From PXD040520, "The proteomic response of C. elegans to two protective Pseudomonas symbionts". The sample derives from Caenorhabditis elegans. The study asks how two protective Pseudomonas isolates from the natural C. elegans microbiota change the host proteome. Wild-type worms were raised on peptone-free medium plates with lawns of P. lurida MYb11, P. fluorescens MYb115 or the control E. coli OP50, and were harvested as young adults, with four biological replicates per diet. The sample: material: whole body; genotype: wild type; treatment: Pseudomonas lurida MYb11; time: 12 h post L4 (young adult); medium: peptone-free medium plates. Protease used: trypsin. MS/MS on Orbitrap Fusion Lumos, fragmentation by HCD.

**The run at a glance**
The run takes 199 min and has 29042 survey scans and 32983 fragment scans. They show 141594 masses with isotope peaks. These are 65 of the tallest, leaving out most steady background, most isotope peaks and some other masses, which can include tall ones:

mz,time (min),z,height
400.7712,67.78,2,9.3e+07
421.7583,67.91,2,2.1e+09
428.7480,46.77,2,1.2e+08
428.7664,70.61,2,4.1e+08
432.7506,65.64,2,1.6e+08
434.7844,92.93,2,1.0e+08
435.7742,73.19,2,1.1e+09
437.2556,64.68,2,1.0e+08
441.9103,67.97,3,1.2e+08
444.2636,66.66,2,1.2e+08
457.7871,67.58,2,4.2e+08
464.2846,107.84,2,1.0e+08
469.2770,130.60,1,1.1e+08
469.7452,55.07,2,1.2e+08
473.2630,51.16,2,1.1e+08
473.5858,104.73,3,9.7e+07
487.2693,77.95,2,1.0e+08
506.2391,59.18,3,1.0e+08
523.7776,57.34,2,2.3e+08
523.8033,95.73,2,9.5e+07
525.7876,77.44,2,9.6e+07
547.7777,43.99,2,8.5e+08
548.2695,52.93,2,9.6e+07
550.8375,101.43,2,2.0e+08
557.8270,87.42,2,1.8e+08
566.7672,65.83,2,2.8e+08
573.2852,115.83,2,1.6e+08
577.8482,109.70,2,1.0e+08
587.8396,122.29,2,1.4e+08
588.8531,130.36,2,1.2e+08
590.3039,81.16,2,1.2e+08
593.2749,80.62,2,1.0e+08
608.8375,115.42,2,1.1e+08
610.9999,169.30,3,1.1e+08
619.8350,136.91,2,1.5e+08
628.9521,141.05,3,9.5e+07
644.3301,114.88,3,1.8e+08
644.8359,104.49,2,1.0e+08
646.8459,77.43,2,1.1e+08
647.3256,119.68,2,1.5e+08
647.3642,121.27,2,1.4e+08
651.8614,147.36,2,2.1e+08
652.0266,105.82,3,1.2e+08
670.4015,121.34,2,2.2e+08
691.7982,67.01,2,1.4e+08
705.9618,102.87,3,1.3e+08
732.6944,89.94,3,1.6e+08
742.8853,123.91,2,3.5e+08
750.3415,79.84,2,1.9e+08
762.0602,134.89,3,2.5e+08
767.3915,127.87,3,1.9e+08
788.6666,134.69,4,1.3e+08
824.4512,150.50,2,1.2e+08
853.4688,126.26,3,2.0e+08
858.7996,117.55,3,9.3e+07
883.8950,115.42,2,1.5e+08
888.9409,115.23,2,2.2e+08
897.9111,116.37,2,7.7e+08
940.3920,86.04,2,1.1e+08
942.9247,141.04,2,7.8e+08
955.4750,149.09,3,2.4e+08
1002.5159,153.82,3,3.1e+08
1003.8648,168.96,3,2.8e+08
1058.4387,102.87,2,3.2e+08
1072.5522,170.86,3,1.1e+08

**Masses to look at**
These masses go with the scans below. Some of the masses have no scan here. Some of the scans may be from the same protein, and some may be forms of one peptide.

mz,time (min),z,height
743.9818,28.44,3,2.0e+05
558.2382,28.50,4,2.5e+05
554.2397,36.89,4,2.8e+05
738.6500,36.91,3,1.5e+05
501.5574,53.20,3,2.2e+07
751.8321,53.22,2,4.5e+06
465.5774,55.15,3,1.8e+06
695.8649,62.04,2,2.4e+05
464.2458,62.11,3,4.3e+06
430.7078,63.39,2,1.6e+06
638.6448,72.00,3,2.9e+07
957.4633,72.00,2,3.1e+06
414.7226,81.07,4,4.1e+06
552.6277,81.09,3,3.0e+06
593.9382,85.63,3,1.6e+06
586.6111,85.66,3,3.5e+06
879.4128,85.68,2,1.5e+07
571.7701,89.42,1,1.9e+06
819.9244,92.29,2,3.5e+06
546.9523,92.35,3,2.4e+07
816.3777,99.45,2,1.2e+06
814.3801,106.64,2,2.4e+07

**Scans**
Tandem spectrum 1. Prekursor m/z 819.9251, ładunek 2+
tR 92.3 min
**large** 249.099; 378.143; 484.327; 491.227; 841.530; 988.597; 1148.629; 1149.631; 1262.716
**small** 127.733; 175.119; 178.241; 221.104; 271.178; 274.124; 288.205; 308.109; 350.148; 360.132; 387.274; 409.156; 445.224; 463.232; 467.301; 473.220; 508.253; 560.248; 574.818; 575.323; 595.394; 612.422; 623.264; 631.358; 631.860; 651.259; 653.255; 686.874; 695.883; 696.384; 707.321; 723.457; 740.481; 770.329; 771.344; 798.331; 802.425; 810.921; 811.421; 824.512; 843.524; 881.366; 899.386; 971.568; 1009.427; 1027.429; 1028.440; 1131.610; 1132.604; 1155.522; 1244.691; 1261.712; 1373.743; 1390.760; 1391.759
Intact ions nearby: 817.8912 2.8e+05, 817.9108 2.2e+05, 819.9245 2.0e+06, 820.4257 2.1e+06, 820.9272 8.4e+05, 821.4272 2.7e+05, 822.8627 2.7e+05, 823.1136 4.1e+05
Assignment: (-17.03)-QHEIC(+57.02)FTQKPVLR (prob. 99%)
From: Vitellogenin-6 (vit-6, P18948)
Assigned peaks:
175.119 → y1
221.104 → a2
249.099 → b2
271.178 → y2-17
274.124 → internal IC(+57.02)
288.205 → y2
308.109 → internal C(+57.02)F
350.148 → a3
360.132 → b3-18
378.143 → b3
387.274 → y3
409.156 → internal C(+57.02)FT
463.232 → a4
467.301 → y4-17
473.220 → b4-18
484.327 → y4
491.227 → b4
574.818 → y9^2
575.323 → y9^2 13C
595.394 → y5-17
612.422 → y5
623.264 → a5
631.358 → y10^2
631.860 → y10^2 13C
651.259 → b5
686.874 → y11-18^2
695.883 → y11^2
696.384 → y11^2 13C
723.457 → y6-17
740.481 → y6
770.329 → a6
798.331 → b6
810.921 → p-18^2
811.421 → p-17^2
841.530 → y7
881.366 → b7-18
971.568 → y8-17
988.597 → y8
1009.427 → b8-18
1027.429 → b8
1131.610 → y9-17
1132.604 → y9-17 13C
1148.629 → y9
1149.631 → y9 13C
1155.522 → b9
1244.691 → y10-17
1261.712 → y10
1262.716 → y10 13C
1373.743 → y11-17
1390.760 → y11

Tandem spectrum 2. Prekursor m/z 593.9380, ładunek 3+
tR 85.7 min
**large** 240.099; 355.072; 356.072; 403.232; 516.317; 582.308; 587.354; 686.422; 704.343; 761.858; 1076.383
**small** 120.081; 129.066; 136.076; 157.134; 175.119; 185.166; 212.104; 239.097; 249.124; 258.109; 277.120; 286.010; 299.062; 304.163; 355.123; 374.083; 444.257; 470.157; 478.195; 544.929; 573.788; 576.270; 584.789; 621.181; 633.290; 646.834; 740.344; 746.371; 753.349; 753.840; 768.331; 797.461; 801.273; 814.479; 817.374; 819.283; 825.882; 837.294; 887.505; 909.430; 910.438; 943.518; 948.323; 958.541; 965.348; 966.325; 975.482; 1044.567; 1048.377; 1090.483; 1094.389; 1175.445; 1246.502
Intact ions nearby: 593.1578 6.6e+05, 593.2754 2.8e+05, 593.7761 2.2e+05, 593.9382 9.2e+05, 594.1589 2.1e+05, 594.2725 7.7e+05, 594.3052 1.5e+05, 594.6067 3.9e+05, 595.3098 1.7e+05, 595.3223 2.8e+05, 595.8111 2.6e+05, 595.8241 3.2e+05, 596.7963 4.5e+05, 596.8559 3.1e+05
Assignment: no confident match

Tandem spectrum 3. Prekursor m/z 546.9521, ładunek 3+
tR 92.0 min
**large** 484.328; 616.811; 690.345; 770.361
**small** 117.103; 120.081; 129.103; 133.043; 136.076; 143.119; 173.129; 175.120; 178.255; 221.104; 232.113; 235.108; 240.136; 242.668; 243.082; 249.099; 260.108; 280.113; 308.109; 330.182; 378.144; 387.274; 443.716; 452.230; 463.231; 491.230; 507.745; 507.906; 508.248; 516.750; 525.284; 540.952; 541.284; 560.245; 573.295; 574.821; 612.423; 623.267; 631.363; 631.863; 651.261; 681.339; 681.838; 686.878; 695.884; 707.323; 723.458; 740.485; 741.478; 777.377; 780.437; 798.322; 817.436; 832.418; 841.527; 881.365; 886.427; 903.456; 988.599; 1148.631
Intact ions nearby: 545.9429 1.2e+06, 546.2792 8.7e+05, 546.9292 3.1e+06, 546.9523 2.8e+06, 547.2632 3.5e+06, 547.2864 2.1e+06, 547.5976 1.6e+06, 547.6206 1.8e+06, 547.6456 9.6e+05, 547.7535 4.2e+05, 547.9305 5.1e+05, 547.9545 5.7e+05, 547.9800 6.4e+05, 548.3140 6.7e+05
The same neutral mass as scan 1, in a different charge state and at about the same time. The peaks in common include that scan's y5, y6, y7, y8, y9, y9^2, y10^2 and y11^2.
Assignment: (-17.03)-QHEIC(+57.02)FTQKPVLR (prob. 99%)
From: Vitellogenin-6 (vit-6, P18948)
Assigned peaks:
120.081 → imm(F)
133.043 → imm(C(cam))
175.120 → y1
221.104 → a2
242.668 → y4^2
249.099 → b2
378.144 → b3
387.274 → y3
463.231 → a4
484.328 → y4
491.230 → b4
540.952 → p-18^3
541.284 → p-17^3
574.821 → y9^2
612.423 → y5
623.267 → a5
631.363 → y10^2
631.863 → y10^2 13C
651.261 → b5
686.878 → y11-18^2
695.884 → y11^2
723.458 → y6-17
740.485 → y6
798.322 → b6
841.527 → y7
881.365 → b7-18
988.599 → y8
1148.631 → y9

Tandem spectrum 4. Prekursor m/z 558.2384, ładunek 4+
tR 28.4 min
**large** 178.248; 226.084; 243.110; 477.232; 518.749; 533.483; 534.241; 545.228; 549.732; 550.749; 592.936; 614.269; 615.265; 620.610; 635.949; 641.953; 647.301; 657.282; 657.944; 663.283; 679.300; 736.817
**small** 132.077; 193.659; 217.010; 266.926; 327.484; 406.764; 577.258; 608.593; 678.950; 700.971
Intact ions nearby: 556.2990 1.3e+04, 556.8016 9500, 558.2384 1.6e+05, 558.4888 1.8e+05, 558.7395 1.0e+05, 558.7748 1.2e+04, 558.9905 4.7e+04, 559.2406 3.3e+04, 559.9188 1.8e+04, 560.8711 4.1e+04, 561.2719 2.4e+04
Assignment: NQEEEKDQEM(+15.99)NYEESRR (prob. 99%)
From: Vitellogenin-6 (vit-6, P18948)
Assigned peaks:
226.084 → b2-17
243.110 → b2
477.232 → y7^2
518.749 → y8-64^2
534.241 → y12^3
550.749 → y8^2
577.258 → y13^3
615.265 → y9^2
647.301 → y10-64^2
663.283 → y15^3
679.300 → y10^2
736.817 → y11^2

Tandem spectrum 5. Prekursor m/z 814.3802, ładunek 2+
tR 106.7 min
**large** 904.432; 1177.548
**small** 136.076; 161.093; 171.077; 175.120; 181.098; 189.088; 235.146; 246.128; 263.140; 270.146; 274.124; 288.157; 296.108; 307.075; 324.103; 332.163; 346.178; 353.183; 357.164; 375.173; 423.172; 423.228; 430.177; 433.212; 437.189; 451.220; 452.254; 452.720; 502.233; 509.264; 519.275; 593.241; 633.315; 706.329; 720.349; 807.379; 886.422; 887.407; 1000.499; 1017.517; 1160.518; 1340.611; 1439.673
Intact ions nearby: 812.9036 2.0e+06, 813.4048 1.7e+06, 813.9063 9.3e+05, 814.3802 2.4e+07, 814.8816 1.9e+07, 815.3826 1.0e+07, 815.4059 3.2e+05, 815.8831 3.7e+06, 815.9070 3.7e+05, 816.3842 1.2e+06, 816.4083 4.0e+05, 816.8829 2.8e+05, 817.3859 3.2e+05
Assignment: TSVYC(+57.02)LPSSNSWAR (prob. 99%)
From: Vitellogenin-6 (vit-6, P18948)
Assigned peaks:
136.076 → imm(Y)
161.093 → a2
171.077 → b2-18
175.120 → y1
189.088 → b2
235.146 → internal VY-28
246.128 → internal C(+57.02)L-28
263.140 → internal VY
270.146 → b3-18
274.124 → internal C(+57.02)L
288.157 → b3
296.108 → internal YC(+57.02)-28
324.103 → internal YC(+57.02)
423.172 → internal VYC(+57.02)
423.228 → a4
433.212 → b4-18
437.189 → internal YC(+57.02)L
451.220 → b4
452.720 → y8^2
509.264 → y9^2
519.275 → y4
593.241 → b5-18
633.315 → y5
706.329 → b6-18
720.349 → y6
807.379 → y7
886.422 → y8-18
887.407 → y8-17
904.432 → y8
1000.499 → y9-17
1017.517 → y9
1160.518 → y10-17
1177.548 → y10
1340.611 → y11
1439.673 → y12

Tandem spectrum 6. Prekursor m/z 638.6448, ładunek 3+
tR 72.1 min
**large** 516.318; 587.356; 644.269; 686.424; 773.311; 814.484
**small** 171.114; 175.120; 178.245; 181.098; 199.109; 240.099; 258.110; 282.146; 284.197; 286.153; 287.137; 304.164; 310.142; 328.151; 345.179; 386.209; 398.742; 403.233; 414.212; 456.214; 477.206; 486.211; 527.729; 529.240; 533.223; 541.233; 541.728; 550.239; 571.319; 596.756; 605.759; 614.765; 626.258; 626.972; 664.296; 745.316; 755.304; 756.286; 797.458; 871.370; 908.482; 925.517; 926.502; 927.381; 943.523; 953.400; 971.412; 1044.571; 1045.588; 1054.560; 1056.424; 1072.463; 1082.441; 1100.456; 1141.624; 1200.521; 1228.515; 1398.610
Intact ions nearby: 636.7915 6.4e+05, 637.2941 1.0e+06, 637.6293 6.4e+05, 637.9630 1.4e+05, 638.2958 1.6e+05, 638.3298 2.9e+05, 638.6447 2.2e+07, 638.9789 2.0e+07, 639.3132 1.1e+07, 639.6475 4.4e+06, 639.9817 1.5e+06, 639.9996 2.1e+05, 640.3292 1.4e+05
Assignment: REQDDEPTEQVAIVER (prob. 99%)
From: Vitellogenin-6 (vit-6, P18948)
Assigned peaks:
171.114 → internal VA
175.120 → y1
181.098 → internal PT-18
199.109 → internal PT
240.099 → internal EQ-18
258.110 → internal EQ
284.197 → internal VAI
286.153 → b2
287.137 → y2-17
304.164 → y2
310.142 → internal EPT-18
328.151 → internal EPT
386.209 → y3-17
398.742 → y7-18^2
403.233 → y3
414.212 → b3
456.214 → internal PTEQ
477.206 → b8-18^2
486.211 → b8^2
516.318 → y4
529.240 → b4
541.728 → b9-18^2
571.319 → y10^2
587.356 → y5
605.759 → b10-18^2
614.765 → b10^2
626.258 → b5-18
644.269 → b5
664.296 → b11^2
686.424 → y6
745.316 → a6
755.304 → b6-18
756.286 → b6-17
773.311 → b6
797.458 → y7-17
814.484 → y7
925.517 → y8-18
926.502 → y8-17
943.523 → y8
953.400 → b8-18
971.412 → b8
1044.571 → y9
1072.463 → a9
1082.441 → b9-18
1100.456 → b9
1141.624 → y10
1200.521 → a10
1228.515 → b10
1398.610 → b12

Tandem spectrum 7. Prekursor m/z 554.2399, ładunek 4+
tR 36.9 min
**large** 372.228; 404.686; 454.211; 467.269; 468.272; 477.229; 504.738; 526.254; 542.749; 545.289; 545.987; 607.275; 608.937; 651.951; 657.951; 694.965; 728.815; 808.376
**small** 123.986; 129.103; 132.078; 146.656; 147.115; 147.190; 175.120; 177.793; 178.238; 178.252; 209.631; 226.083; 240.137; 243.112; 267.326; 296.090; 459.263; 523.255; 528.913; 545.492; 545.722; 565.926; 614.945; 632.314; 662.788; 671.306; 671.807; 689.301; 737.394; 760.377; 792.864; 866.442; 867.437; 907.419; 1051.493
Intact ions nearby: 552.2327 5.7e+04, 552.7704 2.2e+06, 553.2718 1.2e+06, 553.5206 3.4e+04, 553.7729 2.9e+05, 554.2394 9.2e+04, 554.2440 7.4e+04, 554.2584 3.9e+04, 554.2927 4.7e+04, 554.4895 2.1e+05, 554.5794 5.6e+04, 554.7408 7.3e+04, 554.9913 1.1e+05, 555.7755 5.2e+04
Against scan 4, this peptide measures about 15.99 Da lighter. Recurring here: scan 4's b2 and y7^2. Shifted by that mass, divided by the ion's charge: that scan's y8^2 to 542.749, y9^2 to 607.275, y10^2 to 671.306, y11^2 to 728.815, y12^3 to 528.913.
Assignment: NQEEEKDQEMNYEESRR (prob. 99%)
From: Vitellogenin-6 (vit-6, P18948)
Assigned peaks:
175.120 → y1
209.631 → y3^2
226.083 → b2-17
243.112 → b2
477.229 → y7^2
528.913 → y12^3
542.749 → y8^2
607.275 → y9^2
614.945 → y14^3
657.951 → y15^3
662.788 → y10-17^2
671.306 → y10^2
671.807 → y10^2 13C
728.815 → y11^2
792.864 → y12^2

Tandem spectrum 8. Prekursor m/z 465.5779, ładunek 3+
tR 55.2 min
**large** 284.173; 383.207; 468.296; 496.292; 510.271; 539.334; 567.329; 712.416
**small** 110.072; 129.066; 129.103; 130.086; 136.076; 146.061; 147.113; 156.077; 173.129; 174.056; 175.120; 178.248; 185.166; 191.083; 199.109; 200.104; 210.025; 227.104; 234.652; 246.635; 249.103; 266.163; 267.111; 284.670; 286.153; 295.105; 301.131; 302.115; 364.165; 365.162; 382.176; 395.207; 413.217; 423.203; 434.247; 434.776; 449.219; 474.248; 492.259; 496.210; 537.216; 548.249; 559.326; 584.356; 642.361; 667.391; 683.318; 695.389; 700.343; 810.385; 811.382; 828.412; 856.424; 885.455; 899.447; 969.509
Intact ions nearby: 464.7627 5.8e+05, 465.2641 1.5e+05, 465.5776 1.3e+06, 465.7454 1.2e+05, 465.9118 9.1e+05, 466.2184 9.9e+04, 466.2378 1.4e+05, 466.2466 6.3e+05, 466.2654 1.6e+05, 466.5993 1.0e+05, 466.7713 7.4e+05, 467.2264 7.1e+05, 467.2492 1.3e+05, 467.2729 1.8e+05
Assignment: REPLAQW(+3.99)PEHK (prob. 90%)
From: Vitellogenin-6 (vit-6, P18948)
Assigned peaks:
110.072 → imm(H)
129.103 → y1-18
130.086 → y1-17
147.113 → y1
199.109 → internal EP-28
200.104 → internal AQ
227.104 → internal EP
246.635 → y4-18^2
266.163 → y2-18
267.111 → internal EH
284.173 → y2
286.153 → b2
364.165 → internal PEH
383.207 → b3
395.207 → y3-18
413.217 → y3
468.296 → a4
492.259 → y4-18
496.292 → b4
510.271 → y4
539.334 → a5
567.329 → b5
667.391 → a6
683.318 → y5-17
695.389 → b6
700.343 → y5
811.382 → y6-17
828.412 → y6
899.447 → y7

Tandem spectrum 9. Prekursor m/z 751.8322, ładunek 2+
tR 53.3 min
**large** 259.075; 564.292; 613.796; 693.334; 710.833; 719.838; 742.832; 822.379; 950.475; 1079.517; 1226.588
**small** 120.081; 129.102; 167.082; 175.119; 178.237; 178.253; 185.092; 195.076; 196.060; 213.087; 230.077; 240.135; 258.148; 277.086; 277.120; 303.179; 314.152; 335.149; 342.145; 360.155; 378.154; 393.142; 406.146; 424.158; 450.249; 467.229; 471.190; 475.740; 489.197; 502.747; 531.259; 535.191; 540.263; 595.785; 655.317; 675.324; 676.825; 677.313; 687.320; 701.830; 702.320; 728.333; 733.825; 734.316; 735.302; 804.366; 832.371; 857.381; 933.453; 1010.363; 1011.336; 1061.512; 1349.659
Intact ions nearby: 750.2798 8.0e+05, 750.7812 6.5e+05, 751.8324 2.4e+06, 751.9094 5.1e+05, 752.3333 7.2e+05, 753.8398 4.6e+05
Assignment: EM(+15.99)FEKEENFQR (prob. 99%)
From: Vitellogenin-6 (vit-6, P18948)
Assigned peaks:
120.081 → imm(F)
175.119 → y1
213.087 → b2-64
240.135 → internal EK-18
258.148 → internal EK
259.075 → b2-18
277.086 → b2
277.120 → internal FE
303.179 → y2
360.155 → b3-64
406.146 → b3-18
424.158 → b3
450.249 → y3
467.229 → y7-17^2
475.740 → y7^2
489.197 → b4-64
531.259 → y8-18^2
535.191 → b4-18
540.263 → y8^2
564.292 → y4
613.796 → y9^2
655.317 → y10-64^2
675.324 → y5-18
687.320 → y10^2
693.334 → y5
719.838 → p-64^2
742.832 → p-18^2
804.366 → y6-18
822.379 → y6
933.453 → y7-17
950.475 → y7
1061.512 → y8-18
1079.517 → y8
1226.588 → y9

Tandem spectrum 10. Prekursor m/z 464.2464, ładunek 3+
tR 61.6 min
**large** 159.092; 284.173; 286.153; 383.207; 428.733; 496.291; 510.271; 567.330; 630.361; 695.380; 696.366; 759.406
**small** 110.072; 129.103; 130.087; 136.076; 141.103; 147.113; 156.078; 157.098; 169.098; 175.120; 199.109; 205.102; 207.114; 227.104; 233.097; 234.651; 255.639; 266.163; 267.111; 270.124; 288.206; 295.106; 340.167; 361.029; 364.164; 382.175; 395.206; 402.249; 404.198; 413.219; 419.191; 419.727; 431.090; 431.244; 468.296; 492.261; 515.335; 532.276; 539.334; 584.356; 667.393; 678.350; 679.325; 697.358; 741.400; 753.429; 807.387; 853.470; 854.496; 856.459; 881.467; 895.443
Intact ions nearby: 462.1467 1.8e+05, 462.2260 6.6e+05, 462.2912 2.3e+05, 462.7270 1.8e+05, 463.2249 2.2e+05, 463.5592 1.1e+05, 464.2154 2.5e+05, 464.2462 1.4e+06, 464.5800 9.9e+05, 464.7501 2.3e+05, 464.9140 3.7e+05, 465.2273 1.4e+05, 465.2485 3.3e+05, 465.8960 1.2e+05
Relative to scan 8, the neutral mass is about 3.99 Da lighter. Shared peaks include that scan's b3, b4, b5, b6, y1, y2, y3 and y4. Shifted by that mass: that scan's y7 to 895.443.
Assignment: REPLAQWPEHK (prob. 99%)
From: Vitellogenin-6 (vit-6, P18948)
Assigned peaks:
110.072 → imm(H)
129.103 → y1-18
130.087 → y1-17
147.113 → y1
159.092 → imm(W)
199.109 → internal EP-28
207.114 → y3^2
227.104 → internal EP
255.639 → y4^2
266.163 → y2-18
267.111 → internal EH
284.173 → y2
286.153 → b2
340.167 → y5-17^2
364.164 → internal PEH
383.207 → b3
395.206 → y3-18
404.198 → y6-17^2
413.219 → y3
468.296 → a4
492.261 → y4-18
496.291 → b4
510.271 → y4
539.334 → a5
567.330 → b5
667.393 → a6
678.350 → b6-17
679.325 → y5-17
695.380 → b6
807.387 → y6-17
853.470 → a7
881.467 → b7
895.443 → y7

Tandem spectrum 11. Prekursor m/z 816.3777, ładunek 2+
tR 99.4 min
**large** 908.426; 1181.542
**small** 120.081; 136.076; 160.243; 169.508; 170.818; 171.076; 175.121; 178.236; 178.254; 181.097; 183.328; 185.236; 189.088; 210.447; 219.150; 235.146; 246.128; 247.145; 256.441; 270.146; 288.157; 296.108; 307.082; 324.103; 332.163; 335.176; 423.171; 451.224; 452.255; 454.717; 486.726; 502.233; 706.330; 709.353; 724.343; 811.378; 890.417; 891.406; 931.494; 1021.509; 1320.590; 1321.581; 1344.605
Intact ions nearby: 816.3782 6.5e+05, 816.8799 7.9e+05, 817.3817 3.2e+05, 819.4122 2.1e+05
Compared with scan 5, the neutral mass is about 4.00 Da heavier. Shared peaks include that scan's b2, b3, b4 and y1. Shifted by that mass, divided by the ion's charge: that scan's y7 to 811.378, y8^2 to 454.717, y9 to 1021.509, y10 to 1181.542, y11 to 1344.605.
Assignment: TSVYC(+57.02)LPSSNSW(+3.99)AR (prob. 80%); or something unlisted (prob. 20%)
From: Vitellogenin-6 (vit-6, P18948), if the peptide is right
Assigned peaks:
136.076 → imm(Y)
171.076 → b2-18
175.121 → y1
189.088 → b2
270.146 → b3-18
288.157 → b3
296.108 → internal YC(+57.02)-28
324.103 → internal YC(+57.02)
423.171 → internal VYC(+57.02)
451.224 → b4
454.717 → y8^2
706.330 → b6-18
724.343 → b6
811.378 → y7
890.417 → b8-18
891.406 → y8-17
908.426 → b8
1021.509 → y9
1181.542 → y10
1344.605 → y11

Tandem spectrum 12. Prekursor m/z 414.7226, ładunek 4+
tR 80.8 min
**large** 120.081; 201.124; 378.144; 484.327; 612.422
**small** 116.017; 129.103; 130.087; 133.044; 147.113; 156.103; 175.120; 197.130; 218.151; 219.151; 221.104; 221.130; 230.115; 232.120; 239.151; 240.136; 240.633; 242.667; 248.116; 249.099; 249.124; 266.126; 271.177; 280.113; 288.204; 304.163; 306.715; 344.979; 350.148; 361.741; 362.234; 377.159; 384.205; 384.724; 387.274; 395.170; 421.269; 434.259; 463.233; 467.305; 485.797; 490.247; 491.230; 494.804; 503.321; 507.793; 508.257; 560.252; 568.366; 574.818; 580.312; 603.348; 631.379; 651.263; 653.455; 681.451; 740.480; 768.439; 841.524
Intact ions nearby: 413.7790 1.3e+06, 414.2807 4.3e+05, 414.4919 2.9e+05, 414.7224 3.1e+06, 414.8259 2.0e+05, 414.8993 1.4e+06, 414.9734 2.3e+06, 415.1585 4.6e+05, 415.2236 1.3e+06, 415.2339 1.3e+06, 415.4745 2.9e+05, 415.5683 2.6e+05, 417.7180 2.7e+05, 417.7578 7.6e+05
Compared with scan 1, the neutral mass is about 17.03 Da heavier. Recurring here: that scan's y1, y2, y3, y4, y5, y6, y7 and y9^2. Shifted by that mass: scan 1's b2 to 266.126, b3 to 395.170, b4 to 508.257.
Assignment: QHEIC(+57.02)FTQKPVLR (prob. 99%)
From: Vitellogenin-6 (vit-6, P18948)
Assigned peaks:
120.081 → imm(F)
133.044 → imm(C(cam))
175.120 → y1
197.130 → internal PV
221.130 → internal FT-28
230.115 → internal TQ
242.667 → y4^2
248.116 → b2-18
249.099 → b2-17
249.124 → internal FT
266.126 → b2
271.177 → y2-17
288.204 → y2
306.715 → y5^2
362.234 → y6-17^2
377.159 → b3-18
378.144 → b3-17
387.274 → y3
395.170 → b3
421.269 → y7^2
467.305 → y4-17
484.327 → y4
485.797 → y8-18^2
490.247 → b4-18
491.230 → b4-17
494.804 → y8^2
508.257 → b4
574.818 → y9^2
612.422 → y5
651.263 → b5-17
740.480 → y6
841.524 → y7

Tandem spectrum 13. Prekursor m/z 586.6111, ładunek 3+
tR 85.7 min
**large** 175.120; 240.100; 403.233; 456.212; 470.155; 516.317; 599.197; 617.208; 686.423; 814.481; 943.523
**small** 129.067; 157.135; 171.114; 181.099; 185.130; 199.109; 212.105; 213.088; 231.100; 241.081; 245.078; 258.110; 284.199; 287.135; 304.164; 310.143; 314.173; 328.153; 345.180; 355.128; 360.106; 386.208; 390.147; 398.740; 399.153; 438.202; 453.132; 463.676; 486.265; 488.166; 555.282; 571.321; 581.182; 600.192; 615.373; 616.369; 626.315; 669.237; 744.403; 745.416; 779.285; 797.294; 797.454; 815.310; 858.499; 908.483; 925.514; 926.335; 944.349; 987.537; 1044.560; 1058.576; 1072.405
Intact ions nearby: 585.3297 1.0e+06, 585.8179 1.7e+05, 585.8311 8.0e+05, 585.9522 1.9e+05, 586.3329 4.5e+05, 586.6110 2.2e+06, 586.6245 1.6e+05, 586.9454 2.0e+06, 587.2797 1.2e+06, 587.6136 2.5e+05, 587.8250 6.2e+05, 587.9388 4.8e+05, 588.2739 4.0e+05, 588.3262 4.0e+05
Relative to scan 6, this peptide measures about 156.10 Da lighter. The peaks in common include scan 6's y2, y3, y4, y6, y7, y8, y9 and y10^2. Moved by the same mass: that scan's b3 to 258.110 (b2 here), b5 to 488.166 (b4 here), b6 to 617.208 (b5 here), b8 to 815.310 (b7 here), b9 to 944.349 (b8 here).
Assignment: EQDDEPTEQVAIVER (prob. 99%)
From: Vitellogenin-6 (vit-6, P18948)
Assigned peaks:
157.135 → internal AI-28
171.114 → internal VA
175.120 → y1
181.099 → internal PT-18
185.130 → internal AI
199.109 → internal PT
213.088 → internal TE-18
231.100 → internal TE
240.100 → b2-18
241.081 → b2-17
245.078 → internal DE
258.110 → b2
284.199 → internal VAI
287.135 → y2-17
304.164 → y2
310.143 → internal EPT-18
328.153 → internal EPT
355.128 → b3-18
360.106 → internal DDE
386.208 → y3-17
398.740 → y7-18^2
403.233 → y3
456.212 → internal PTEQ
470.155 → b4-18
488.166 → b4
516.317 → y4
555.282 → internal PTEQV
571.321 → y10^2
599.197 → b5-18
600.192 → b5-17
617.208 → b5
626.315 → internal PTEQVA
686.423 → y6
797.294 → b7-18
797.454 → y7-17
814.481 → y7
815.310 → b7
925.514 → y8-18
926.335 → b8-18
943.523 → y8
944.349 → b8
1044.560 → y9
1072.405 → b9

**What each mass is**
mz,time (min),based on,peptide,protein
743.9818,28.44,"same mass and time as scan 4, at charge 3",NQEEEKDQEM(+15.99)NYEESRR,vit-6
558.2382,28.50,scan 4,NQEEEKDQEM(+15.99)NYEESRR,vit-6
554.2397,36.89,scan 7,NQEEEKDQEMNYEESRR,vit-6
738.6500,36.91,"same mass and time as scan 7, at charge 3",NQEEEKDQEMNYEESRR,vit-6
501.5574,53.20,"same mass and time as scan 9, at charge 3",EM(+15.99)FEKEENFQR,vit-6
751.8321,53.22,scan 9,EM(+15.99)FEKEENFQR,vit-6
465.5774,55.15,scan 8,REPLAQW(+3.99)PEHK,vit-6
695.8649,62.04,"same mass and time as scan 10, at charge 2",REPLAQWPEHK,vit-6
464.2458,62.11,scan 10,REPLAQWPEHK,vit-6
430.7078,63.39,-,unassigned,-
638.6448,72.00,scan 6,REQDDEPTEQVAIVER,vit-6
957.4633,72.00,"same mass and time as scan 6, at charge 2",REQDDEPTEQVAIVER,vit-6
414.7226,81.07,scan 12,QHEIC(+57.02)FTQKPVLR,vit-6
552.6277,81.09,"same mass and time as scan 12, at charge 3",QHEIC(+57.02)FTQKPVLR,vit-6
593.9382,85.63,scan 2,unassigned,-
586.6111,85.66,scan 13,EQDDEPTEQVAIVER,vit-6
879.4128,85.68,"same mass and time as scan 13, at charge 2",EQDDEPTEQVAIVER,vit-6
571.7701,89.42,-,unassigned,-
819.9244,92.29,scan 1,(-17.03)-QHEIC(+57.02)FTQKPVLR,vit-6
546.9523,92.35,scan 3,(-17.03)-QHEIC(+57.02)FTQKPVLR,vit-6
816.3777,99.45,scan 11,TSVYC(+57.02)LPSSNSW(+3.99)AR (uncertain),"vit-6, if the peptide is right"
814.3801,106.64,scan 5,TSVYC(+57.02)LPSSNSWAR,vit-6

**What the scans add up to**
- Scans 1, 3, 4, 5, 6, 7, 8, 9, 10, 12 and 13: 7 peptides of Vitellogenin-6 (vit-6, P18948). These scans cover residues 1519-1529, 1533-1577, 1592-1605 and 1613-1623 of its 1651 residues. Scan 11 may belong here too.